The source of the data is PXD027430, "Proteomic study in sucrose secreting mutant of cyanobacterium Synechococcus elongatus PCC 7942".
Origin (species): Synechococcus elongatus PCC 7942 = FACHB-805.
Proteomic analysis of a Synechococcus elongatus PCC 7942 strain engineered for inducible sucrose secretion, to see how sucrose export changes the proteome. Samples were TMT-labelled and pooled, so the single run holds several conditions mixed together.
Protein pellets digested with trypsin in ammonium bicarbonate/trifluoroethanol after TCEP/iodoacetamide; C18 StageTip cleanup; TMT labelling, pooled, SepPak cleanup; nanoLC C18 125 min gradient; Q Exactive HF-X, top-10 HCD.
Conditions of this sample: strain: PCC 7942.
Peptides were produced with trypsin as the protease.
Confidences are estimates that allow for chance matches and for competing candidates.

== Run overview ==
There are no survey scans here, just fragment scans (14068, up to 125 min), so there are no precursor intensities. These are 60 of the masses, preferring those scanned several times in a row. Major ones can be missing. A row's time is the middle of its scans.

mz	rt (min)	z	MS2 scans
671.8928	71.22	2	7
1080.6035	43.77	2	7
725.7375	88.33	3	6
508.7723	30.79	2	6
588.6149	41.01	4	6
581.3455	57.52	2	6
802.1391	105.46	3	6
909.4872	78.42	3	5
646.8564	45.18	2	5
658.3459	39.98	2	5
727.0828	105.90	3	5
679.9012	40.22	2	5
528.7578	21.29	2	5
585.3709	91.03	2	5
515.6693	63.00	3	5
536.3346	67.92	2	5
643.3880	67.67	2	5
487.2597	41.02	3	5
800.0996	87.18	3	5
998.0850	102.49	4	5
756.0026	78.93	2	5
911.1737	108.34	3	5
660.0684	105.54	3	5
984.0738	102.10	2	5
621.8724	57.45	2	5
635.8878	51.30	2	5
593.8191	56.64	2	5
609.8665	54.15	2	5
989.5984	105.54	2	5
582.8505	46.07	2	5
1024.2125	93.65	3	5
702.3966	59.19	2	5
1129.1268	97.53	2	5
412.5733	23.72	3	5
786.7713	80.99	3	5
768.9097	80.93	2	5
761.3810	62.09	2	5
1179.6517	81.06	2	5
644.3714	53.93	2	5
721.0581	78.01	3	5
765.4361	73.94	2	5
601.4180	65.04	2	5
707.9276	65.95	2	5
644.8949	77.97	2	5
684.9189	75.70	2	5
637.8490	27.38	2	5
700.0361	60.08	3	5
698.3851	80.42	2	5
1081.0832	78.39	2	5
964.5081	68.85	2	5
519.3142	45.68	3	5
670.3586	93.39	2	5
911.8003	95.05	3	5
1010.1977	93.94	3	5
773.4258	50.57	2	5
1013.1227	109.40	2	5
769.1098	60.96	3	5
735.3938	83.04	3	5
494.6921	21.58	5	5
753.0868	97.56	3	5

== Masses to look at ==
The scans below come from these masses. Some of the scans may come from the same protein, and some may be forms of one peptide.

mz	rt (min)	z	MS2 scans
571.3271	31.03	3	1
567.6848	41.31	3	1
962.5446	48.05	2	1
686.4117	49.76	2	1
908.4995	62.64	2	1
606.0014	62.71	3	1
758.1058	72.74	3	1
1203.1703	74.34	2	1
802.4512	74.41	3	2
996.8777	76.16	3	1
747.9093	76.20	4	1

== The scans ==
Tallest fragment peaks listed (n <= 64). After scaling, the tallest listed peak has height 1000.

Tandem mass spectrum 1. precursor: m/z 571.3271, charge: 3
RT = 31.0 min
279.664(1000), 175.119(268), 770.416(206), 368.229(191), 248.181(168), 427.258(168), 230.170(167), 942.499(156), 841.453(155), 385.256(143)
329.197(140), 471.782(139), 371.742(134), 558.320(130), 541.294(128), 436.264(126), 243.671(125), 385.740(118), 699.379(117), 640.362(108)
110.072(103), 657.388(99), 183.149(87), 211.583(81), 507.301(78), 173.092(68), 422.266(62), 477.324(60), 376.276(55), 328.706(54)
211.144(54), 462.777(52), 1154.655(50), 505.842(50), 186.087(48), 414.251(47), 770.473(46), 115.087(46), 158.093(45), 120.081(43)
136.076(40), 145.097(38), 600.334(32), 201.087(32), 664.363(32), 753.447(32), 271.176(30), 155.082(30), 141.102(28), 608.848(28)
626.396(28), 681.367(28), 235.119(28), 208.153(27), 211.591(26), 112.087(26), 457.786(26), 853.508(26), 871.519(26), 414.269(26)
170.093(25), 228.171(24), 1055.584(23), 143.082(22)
Fragment ions: 175.12 is y1 +R; 385.26 is y3 +PI; 699.38 is y6 +EGQ; 770.42 is y7 +A; 841.45 is y8 +A; 942.50 is y9 +T; 1055.58 is y10 +I; 1154.66 is y11 +V; 558.32 is b3 +(tmt)-RGD; 279.66 is b3^2; 657.39 is b4 +V; 329.20 is b4^2; 770.47 is b5 +I; 385.74 is b5^2; 871.52 is b6 +T; 436.26 is b6^2; 471.78 is b7^2 +A; 507.30 is b8^2 +A; 600.33 is b10^2 +EG; 664.36 is b11^2 +Q; 158.09 is y1-17; 271.18 is y2-17; 368.23 is y3-17; 681.37 is y6-18; 541.29 is b3-17; 640.36 is b4-17; 753.45 is b5-17; 853.51 is b6-18; 427.26 is b6-18^2; 462.78 is b7-18^2; 115.09 is AA-28 internal; 143.08 is AA internal; 145.10 is TA-28 internal; 155.08 is TA-18 internal; 173.09 is TA internal; 183.15 is PI-28 internal; 186.09 is GQ internal; 201.09 is AE internal; 211.14 is PI internal; 112.09 is immonium R-17; 230.17 is cleaved tag
Peptide call: (tmt)-RGDVITAAEGQPIR
Match probability: 99%

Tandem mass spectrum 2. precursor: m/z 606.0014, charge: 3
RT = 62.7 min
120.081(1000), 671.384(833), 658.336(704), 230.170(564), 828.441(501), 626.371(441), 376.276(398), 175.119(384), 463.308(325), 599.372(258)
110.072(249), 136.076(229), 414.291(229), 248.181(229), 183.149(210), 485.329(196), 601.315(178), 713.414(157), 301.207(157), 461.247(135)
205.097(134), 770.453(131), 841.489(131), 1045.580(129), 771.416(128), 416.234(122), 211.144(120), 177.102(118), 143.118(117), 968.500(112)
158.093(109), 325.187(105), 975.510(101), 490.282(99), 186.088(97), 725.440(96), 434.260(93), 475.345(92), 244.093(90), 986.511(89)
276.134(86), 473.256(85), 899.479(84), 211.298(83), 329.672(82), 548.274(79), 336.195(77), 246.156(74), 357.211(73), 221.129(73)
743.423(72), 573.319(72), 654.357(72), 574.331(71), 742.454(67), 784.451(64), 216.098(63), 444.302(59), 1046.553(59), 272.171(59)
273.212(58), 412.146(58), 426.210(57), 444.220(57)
Fragment ions: 175.12 is y1 +R; 246.16 is y2 +A; 461.25 is y4 +NT; 574.33 is y5 +I; 671.38 is y6 +P; 336.20 is y6^2; 770.45 is y7 +V; 841.49 is y8 +A; 1045.58 is y10 +GF; 301.21 is b1 +(tmt)-A; 416.23 is b2 +D; 473.26 is b3 +G; 601.32 is b4 +Q; 658.34 is b5 +G; 771.42 is b6 +I; 828.44 is b7 +G; 975.51 is b8 +F; 1046.55 is b9 +A; 158.09 is y1-17; 444.22 is y4-17; 654.36 is y6-17; 273.21 is a1; 573.32 is a4; 743.42 is a6; 177.10 is GF-28 internal; 183.15 is PI-28 internal; 186.09 is GQ internal; 205.10 is GF internal; 211.14 is PI internal; 216.10 is NT internal; 276.13 is GFA internal; 325.19 is PIN internal; 120.08 is immonium F; 230.17 is cleaved tag
Peptide call: (tmt)-ADGQGIGFAVPINTAR
Match probability: 99%

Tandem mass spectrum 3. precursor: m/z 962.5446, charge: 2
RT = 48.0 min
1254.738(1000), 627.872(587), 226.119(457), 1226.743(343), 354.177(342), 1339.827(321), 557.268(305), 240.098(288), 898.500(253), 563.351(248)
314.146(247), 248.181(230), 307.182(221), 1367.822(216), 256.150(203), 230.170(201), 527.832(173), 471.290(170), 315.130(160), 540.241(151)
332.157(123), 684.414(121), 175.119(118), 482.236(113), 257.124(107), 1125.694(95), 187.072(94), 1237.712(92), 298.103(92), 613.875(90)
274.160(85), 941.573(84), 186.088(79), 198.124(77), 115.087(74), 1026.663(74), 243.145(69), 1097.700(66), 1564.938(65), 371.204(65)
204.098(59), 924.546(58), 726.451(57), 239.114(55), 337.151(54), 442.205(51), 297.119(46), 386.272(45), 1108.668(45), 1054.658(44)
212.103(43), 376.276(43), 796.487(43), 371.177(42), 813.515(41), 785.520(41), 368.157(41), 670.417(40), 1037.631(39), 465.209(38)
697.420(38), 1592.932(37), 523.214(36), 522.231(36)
Fragment ions: 204.10 is y2 +QG; 332.16 is y3 +Q; 557.27 is y5 +PQ; 386.27 is b1 +(tmt)-R; 813.52 is b5; 941.57 is b6 +Q; 1054.66 is b7 +L; 527.83 is b7^2; 1125.69 is b8 +A; 563.35 is b8^2; 1254.74 is b9 +E; 627.87 is b9^2; 1367.82 is b10 +I; 684.41 is b10^2; 1592.93 is b12 +PQ; 186.09 is y2-18; 187.07 is y2-17; 314.15 is y3-18; 315.13 is y3-17; 442.21 is y4-18; 540.24 is y5-17; 697.42 is b4-17; 796.49 is b5-17; 924.55 is b6-17; 1037.63 is b7-17; 1108.67 is b8-17; 1237.71 is b9-17; 785.52 is a5; 1026.66 is a7; 1097.70 is a8; 1226.74 is a9; 1339.83 is a10; 1564.94 is a12; 198.12 is PQ-28 internal; 226.12 is PQ internal; 257.12 is QQ internal; 354.18 is PQQ internal; 482.24 is PQQQ internal; 230.17 is cleaved tag
Peptide call: (tmt)-RQVTVQLAEIPQQQG
Match probability: 99%

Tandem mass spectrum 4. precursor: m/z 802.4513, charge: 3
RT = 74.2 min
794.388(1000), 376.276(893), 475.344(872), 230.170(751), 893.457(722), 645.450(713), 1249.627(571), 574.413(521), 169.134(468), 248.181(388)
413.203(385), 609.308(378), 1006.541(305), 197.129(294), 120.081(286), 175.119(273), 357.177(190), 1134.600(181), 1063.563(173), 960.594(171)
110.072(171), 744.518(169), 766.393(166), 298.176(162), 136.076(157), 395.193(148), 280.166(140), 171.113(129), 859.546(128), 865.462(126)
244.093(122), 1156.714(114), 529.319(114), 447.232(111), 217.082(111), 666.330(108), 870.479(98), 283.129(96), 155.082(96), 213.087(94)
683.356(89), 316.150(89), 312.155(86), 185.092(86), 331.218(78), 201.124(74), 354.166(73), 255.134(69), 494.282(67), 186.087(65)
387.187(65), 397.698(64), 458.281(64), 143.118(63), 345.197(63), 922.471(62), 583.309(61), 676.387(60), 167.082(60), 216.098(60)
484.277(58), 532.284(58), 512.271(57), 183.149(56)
Fragment ions: 376.28 is y1 +K(tmt); 475.34 is y2 +V; 574.41 is y3 +V; 645.45 is y4 +A; 744.52 is y5 +V; 859.55 is y6 +D; 960.59 is y7 +T; 1156.71 is y9 +PV; 331.22 is b1 +(tmt)-T; 494.28 is b2 +Y; 609.31 is b3 +D; 666.33 is b4 +G; 794.39 is b5 +Q; 893.46 is b6 +V; 1006.54 is b7 +L; 1063.56 is b8 +G; 1134.60 is b9 +A; 1249.63 is b10 +D; 766.39 is a5; 865.46 is a6; 143.12 is LG-28 internal; 169.13 is PV-28 internal; 171.11 is LG internal; 185.09 is DP-28 internal; 186.09 is GQ internal; 197.13 is PV internal; 201.12 is VT internal; 213.09 is DP internal; 217.08 is TD internal; 244.09 is GAD internal; 280.17 is PVT-18 internal; 298.18 is PVT internal; 312.16 is DPV internal; 316.15 is VTD internal; 357.18 is LGAD internal; 387.19 is TDVA internal; 413.20 is DPVT internal; 512.27 is PVTDV internal; 583.31 is PVTDVA internal; 136.08 is immonium Y; 230.17 is cleaved tag
Peptide call: (tmt)-TYDGQVLGADPVTDVAVVK(tmt)
Match probability: 99%

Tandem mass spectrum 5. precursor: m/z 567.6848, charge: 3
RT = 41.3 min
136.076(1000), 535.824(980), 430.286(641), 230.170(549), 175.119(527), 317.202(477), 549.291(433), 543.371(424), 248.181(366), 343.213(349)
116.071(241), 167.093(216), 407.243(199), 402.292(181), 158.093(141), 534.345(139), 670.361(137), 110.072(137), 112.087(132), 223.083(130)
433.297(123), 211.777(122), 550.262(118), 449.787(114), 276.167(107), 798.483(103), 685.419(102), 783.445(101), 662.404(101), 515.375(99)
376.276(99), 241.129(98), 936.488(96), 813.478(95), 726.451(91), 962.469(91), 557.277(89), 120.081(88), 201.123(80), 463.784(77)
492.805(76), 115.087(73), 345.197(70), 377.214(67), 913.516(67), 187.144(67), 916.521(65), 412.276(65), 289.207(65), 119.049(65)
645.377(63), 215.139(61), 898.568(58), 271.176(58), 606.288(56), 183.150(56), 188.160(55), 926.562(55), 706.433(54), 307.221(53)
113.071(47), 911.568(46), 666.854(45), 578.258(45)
Fragment ions: 376.28 is y1 +K(tmt); 433.30 is y2 +G; 534.35 is y3 +T; 662.40 is y4 +Q; 685.42 is b4; 343.21 is b4^2; 813.48 is b5 +Q; 407.24 is b5^2; 926.56 is b6 +I; 463.78 is b6^2; 645.38 is y4-17; 898.57 is a6; 112.09 is immonium R-17; 230.17 is cleaved tag
Peptide call: (tmt)-RIADQIIQTGK(tmt)
Match probability: 90%

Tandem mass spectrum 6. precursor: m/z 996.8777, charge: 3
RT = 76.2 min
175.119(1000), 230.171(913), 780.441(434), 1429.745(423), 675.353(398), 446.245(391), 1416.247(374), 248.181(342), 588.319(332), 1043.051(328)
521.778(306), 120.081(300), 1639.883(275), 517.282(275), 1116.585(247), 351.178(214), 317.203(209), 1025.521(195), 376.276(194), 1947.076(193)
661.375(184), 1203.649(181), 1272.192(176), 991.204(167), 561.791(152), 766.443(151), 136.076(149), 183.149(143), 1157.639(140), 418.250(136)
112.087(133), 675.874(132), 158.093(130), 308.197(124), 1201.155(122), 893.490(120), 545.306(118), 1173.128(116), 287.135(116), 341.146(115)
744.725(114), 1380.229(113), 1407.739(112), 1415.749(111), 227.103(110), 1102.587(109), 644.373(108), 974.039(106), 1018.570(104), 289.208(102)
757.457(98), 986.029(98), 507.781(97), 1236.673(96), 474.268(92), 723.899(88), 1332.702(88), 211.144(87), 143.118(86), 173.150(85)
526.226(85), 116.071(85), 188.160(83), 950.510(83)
Fragment ions: 175.12 is y1 +R; 474.27 is y4 +AVE; 545.31 is y5 +A; 644.37 is y6 +V; 757.46 is y7 +I; 1018.57 is y9 +NF; 1203.65 is y11 +NA; 1332.70 is y12 +E; 1429.75 is y13 +P; 1639.88 is y15 +PL; 1947.08 is y18 +PPL; 974.04 is y18^2; 1157.64 is y21^2 +PNR; 1201.16 is y22^2 +S; 1272.19 is y24^2 +AA; 317.20 is b1 +(tmt)-S; 446.25 is b2 +E; 517.28 is b3 +A; 588.32 is b4 +A; 675.35 is b5 +S; 521.78 is b8^2 +PNR; 723.90 is b12^2; 780.44 is b13^2 +L; 893.49 is b15^2 +PE; 950.51 is b16^2 +N; 986.03 is b17^2 +A; 1043.05 is b18^2 +N; 1116.59 is b19^2 +F; 1173.13 is b20^2 +I; 158.09 is y1-17; 287.14 is y2-17; 1025.52 is b8-17; 561.79 is b9-17^2; 289.21 is a1; 418.25 is a2; 991.20 is prec-17^3; 183.15 is PL-28 internal; 211.14 is PL internal; 227.10 is PE internal; 308.20 is PPL internal; 341.15 is PEN internal; 526.23 is PENAN internal; 112.09 is immonium R-17; 120.08 is immonium F; 230.17 is cleaved tag
Peptide call: (tmt)-SEAASPNRPPLPLPENANFIVAAVER
Match probability: 99%

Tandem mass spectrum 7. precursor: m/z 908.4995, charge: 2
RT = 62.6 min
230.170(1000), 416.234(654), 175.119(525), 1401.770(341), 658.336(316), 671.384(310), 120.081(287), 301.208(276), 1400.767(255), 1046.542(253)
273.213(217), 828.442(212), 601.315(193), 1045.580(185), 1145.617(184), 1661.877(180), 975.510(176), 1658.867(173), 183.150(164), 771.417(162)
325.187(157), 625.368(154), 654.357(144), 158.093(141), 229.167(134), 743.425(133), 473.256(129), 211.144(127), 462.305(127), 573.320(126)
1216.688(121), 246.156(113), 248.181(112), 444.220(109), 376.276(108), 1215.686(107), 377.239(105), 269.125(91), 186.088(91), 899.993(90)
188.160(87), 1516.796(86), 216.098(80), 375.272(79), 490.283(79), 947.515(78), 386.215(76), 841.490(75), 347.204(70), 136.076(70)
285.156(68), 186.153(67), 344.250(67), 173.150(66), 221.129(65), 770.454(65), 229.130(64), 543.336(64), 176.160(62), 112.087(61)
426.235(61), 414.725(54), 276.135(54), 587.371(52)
The same neutral mass as scan 2, at another charge and at about the same time. The peaks in common include that scan's b8, b9, y1, y2, y6, y7, y8 and y10.
Fragment ions: 175.12 is y1 +R; 246.16 is y2 +A; 347.20 is y3 +T; 671.38 is y6 +PIN; 770.45 is y7 +V; 841.49 is y8 +A; 1045.58 is y10 +GF; 1215.69 is y12 +GI; 1400.77 is y14 +GQ; 301.21 is b1 +(tmt)-A; 416.23 is b2 +D; 473.26 is b3 +G; 601.32 is b4 +Q; 658.34 is b5 +G; 771.42 is b6 +I; 828.44 is b7 +G; 975.51 is b8 +F; 1046.54 is b9 +A; 1145.62 is b10 +V; 158.09 is y1-17; 229.13 is y2-17; 444.22 is y4-17; 654.36 is y6-17; 273.21 is a1; 573.32 is a4; 743.43 is a6; 947.52 is a8; 899.99 is prec-17^2; 183.15 is PI-28 internal; 186.09 is GQ internal; 211.14 is PI internal; 216.10 is NT internal; 276.14 is GFA internal; 325.19 is PIN internal; 426.24 is PINT internal; 112.09 is immonium R-17; 120.08 is immonium F; 230.17 is cleaved tag; 1216.69 is y12 isotope; 1401.77 is y14 isotope
Peptide call: (tmt)-ADGQGIGFAVPINTAR
Match probability: 99%

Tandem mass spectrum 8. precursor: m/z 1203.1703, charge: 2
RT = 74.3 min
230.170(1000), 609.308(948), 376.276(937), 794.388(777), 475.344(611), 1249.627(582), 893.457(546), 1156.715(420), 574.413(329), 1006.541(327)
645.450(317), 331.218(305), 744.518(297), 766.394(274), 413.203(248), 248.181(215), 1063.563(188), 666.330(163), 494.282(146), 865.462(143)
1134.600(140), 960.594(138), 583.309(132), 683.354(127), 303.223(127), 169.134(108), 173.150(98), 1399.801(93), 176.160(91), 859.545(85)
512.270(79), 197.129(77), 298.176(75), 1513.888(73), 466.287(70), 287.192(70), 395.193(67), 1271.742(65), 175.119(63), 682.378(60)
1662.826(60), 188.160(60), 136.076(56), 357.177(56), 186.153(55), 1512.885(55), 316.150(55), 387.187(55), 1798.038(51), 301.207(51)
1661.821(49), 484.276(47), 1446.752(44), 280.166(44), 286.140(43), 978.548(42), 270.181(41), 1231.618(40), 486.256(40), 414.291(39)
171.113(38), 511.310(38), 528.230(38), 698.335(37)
Same neutral mass as scan 4, in a different charge state and at about the same time. Recurring here: scan 4's y1, y2, y3, y4, y5, y6, y7 and y9.
Fragment ions: 376.28 is y1 +K(tmt); 475.34 is y2 +V; 574.41 is y3 +V; 645.45 is y4 +A; 744.52 is y5 +V; 859.55 is y6 +D; 960.59 is y7 +T; 1156.72 is y9 +PV; 1271.74 is y10 +D; 1399.80 is y12 +GA; 1512.89 is y13 +L; 331.22 is b1 +(tmt)-T; 494.28 is b2 +Y; 609.31 is b3 +D; 666.33 is b4 +G; 794.39 is b5 +Q; 893.46 is b6 +V; 1006.54 is b7 +L; 1063.56 is b8 +G; 1134.60 is b9 +A; 1249.63 is b10 +D; 1661.82 is b14; 1231.62 is b10-18; 303.22 is a1; 466.29 is a2; 766.39 is a5; 865.46 is a6; 978.55 is a7; 169.13 is PV-28 internal; 171.11 is LG internal; 197.13 is PV internal; 270.18 is VLG internal; 280.17 is PVT-18 internal; 286.14 is DVA internal; 298.18 is PVT internal; 316.15 is VTD internal; 357.18 is LGAD internal; 387.19 is TDVA internal; 413.20 is DPVT internal; 512.27 is PVTDV internal; 583.31 is PVTDVA internal; 136.08 is immonium Y; 230.17 is cleaved tag; 1513.89 is y13 isotope; 1662.83 is b14 isotope
Peptide call: (tmt)-TYDGQVLGADPVTDVAVVK(tmt)
Match probability: 99%

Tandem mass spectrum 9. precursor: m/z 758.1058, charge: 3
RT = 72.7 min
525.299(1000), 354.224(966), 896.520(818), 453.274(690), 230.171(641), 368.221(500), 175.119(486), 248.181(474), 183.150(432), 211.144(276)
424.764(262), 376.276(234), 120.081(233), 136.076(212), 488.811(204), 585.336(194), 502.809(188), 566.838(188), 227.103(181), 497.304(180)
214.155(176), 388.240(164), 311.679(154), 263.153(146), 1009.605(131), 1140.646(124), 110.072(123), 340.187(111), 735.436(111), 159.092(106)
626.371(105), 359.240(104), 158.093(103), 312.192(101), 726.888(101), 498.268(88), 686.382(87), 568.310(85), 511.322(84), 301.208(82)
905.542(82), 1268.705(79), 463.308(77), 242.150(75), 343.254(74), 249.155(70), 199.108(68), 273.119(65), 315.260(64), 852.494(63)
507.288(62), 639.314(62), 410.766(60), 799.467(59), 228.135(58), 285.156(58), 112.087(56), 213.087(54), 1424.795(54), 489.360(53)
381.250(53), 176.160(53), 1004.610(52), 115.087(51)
Fragment ions: 175.12 is y1 +R; 359.24 is y3 +IA; 585.34 is y5 +PE; 686.38 is y6 +T; 799.47 is y7 +L; 896.52 is y8 +P; 1009.61 is y9 +L; 1140.65 is y10 +M; 1268.71 is y11 +Q; 1424.80 is y13 +GV; 301.21 is b1 +(tmt)-A; 388.24 is b2 +S; 525.30 is b3 +H; 263.15 is b3^2; 311.68 is b4^2 +P; 735.44 is b5 +L; 368.22 is b5^2; 424.76 is b6^2 +L; 905.54 is b7 +G; 453.27 is b7^2; 1004.61 is b8 +V; 502.81 is b8^2; 566.84 is b9^2 +Q; 158.09 is y1-17; 568.31 is y5-17; 507.29 is b3-18; 497.30 is a3; 183.15 is PL-28 internal; 199.11 is TP internal; 211.14 is PL internal; 227.10 is PE internal; 228.14 is VQ internal; 285.16 is GVQ internal; 312.19 is PLT internal; 340.19 is PEI internal; 381.25 is PLLG internal; 110.07 is immonium H; 112.09 is immonium R-17; 230.17 is cleaved tag
Peptide call: (tmt)-ASHPLLGVQMLPLTPEIAR
Match probability: 99%

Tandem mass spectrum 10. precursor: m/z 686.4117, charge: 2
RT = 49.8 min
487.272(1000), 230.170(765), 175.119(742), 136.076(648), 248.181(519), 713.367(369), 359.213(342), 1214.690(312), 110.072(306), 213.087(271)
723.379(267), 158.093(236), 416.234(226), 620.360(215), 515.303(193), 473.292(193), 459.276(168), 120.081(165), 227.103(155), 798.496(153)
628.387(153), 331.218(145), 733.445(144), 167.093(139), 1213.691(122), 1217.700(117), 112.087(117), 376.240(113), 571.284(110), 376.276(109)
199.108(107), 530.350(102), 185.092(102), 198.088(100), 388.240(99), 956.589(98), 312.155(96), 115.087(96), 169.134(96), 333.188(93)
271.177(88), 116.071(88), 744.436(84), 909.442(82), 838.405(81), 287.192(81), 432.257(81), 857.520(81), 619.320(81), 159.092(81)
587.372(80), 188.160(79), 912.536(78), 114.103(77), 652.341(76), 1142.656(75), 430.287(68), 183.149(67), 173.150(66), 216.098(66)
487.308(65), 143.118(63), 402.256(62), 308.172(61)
Fragment ions: 175.12 is y1 +R; 744.44 is y7; 857.52 is y8 +I; 956.59 is y9 +V; 287.19 is b1 +(tmt)-G; 416.23 is b2 +E; 515.30 is b3 +V; 628.39 is b4 +I; 798.50 is b6 +GI; 912.54 is b7 +N; 158.09 is y1-17; 271.18 is y2-17; 388.24 is a2; 487.31 is a3; 112.09 is immonium R-17; 230.17 is cleaved tag
Peptide call: (tmt)-GEVIGINTAIR
Match probability: 99%

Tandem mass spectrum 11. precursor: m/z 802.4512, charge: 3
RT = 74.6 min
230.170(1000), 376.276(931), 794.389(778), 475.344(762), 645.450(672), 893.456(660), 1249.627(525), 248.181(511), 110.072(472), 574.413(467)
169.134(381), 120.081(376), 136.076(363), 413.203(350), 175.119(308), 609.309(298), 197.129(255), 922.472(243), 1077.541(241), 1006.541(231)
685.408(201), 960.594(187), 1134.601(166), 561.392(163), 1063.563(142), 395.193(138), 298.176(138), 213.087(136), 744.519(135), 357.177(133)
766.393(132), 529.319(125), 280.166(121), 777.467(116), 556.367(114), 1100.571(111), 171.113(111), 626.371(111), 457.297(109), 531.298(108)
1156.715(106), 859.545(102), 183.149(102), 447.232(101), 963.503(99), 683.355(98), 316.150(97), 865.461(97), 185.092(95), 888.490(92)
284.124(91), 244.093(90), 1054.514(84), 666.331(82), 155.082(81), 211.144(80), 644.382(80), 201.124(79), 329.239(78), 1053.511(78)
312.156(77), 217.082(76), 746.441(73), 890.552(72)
Same precursor as scan 4 and at about the same time. Shared peaks include scan 4's y1, y2, y3, y4, y5, y6, y7 and y9.
Fragment ions: 376.28 is y1 +K(tmt); 475.34 is y2 +V; 574.41 is y3 +V; 645.45 is y4 +A; 744.52 is y5 +V; 859.55 is y6 +D; 960.59 is y7 +T; 1156.72 is y9 +PV; 609.31 is b3 +(tmt)-TYD; 666.33 is b4 +G; 794.39 is b5 +Q; 893.46 is b6 +V; 1006.54 is b7 +L; 1063.56 is b8 +G; 1134.60 is b9 +A; 1249.63 is b10 +D; 766.39 is a5; 865.46 is a6; 169.13 is PV-28 internal; 171.11 is LG internal; 185.09 is DP-28 internal; 197.13 is PV internal; 201.12 is VT internal; 213.09 is DP internal; 217.08 is TD internal; 244.09 is GAD internal; 280.17 is PVT-18 internal; 284.12 is ADP internal; 298.18 is PVT internal; 312.16 is DPV internal; 316.15 is VTD internal; 357.18 is LGAD internal; 413.20 is DPVT internal; 136.08 is immonium Y; 230.17 is cleaved tag
Peptide call: (tmt)-TYDGQVLGADPVTDVAVVK(tmt)
Match probability: 99%

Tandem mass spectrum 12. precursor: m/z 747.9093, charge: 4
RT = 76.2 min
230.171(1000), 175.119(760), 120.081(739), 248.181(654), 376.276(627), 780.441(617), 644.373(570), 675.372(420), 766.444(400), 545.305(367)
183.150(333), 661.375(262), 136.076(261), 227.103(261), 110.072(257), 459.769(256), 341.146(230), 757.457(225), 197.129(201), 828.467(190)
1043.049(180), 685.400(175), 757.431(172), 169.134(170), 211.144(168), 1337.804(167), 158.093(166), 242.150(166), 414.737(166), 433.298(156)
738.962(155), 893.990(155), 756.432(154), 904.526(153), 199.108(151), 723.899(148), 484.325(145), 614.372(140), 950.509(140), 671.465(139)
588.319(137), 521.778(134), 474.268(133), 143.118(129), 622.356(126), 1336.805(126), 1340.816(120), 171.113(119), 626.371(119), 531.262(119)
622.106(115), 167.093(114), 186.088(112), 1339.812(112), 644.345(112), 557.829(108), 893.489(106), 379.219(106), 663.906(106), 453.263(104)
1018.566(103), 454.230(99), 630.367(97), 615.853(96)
Same neutral mass as scan 6, in a different charge state and at about the same time. The peaks in common include that scan's b16^2, b18^2, y1, y4, y5, y6, y7 and y9.
Fragment ions: 175.12 is y1 +R; 474.27 is y4 +AVE; 545.31 is y5 +A; 644.37 is y6 +V; 757.46 is y7 +I; 904.53 is y8 +F; 1018.57 is y9 +N; 588.32 is b4; 521.78 is b8^2; 675.37 is b11^2 +PPL; 723.90 is b12^2 +P; 780.44 is b13^2 +L; 893.49 is b15^2 +PE; 950.51 is b16^2 +N; 1043.05 is b18^2 +AN; 158.09 is y1-17; 242.15 is VAA internal; 341.15 is PEN internal; 454.23 is LPEN internal; 120.08 is immonium F; 230.17 is cleaved tag; 893.99 is b15^2 isotope
Peptide call: (tmt)-SEAASPNRPPLPLPENANFIVAAVER
Match probability: 99%

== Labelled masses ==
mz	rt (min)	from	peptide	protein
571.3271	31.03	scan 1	(tmt)-RGDVITAAEGQPIR	PDZ/DHR/GLGF (Q31P88)
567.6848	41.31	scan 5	(tmt)-RIADQIIQTGK(tmt)	PDZ/DHR/GLGF (Q31P88)
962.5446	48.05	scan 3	(tmt)-RQVTVQLAEIPQQQG	PDZ/DHR/GLGF (Q31P88)
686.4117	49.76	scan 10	(tmt)-GEVIGINTAIR	PDZ/DHR/GLGF (Q31P88)
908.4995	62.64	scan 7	(tmt)-ADGQGIGFAVPINTAR	PDZ/DHR/GLGF (Q31P88)
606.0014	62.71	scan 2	(tmt)-ADGQGIGFAVPINTAR	PDZ/DHR/GLGF (Q31P88)
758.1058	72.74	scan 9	(tmt)-ASHPLLGVQMLPLTPEIAR	PDZ/DHR/GLGF (Q31P88)
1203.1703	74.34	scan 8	(tmt)-TYDGQVLGADPVTDVAVVK(tmt)	PDZ/DHR/GLGF (Q31P88)
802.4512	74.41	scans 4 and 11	(tmt)-TYDGQVLGADPVTDVAVVK(tmt)	PDZ/DHR/GLGF (Q31P88)
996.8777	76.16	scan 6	(tmt)-SEAASPNRPPLPLPENANFIVAAVER	PDZ/DHR/GLGF (Q31P88)
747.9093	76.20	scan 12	(tmt)-SEAASPNRPPLPLPENANFIVAAVER	PDZ/DHR/GLGF (Q31P88)

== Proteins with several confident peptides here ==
- Scans 1, 2, 3, 4, 5, 6, 7, 8, 9, 10, 11 and 12: 8 peptides of PDZ/DHR/GLGF (Synpcc7942_1101, Q31P88). These scans cover residues 41-66, 138-156, 237-293, 329-342 and 371-385 of its 385 residues.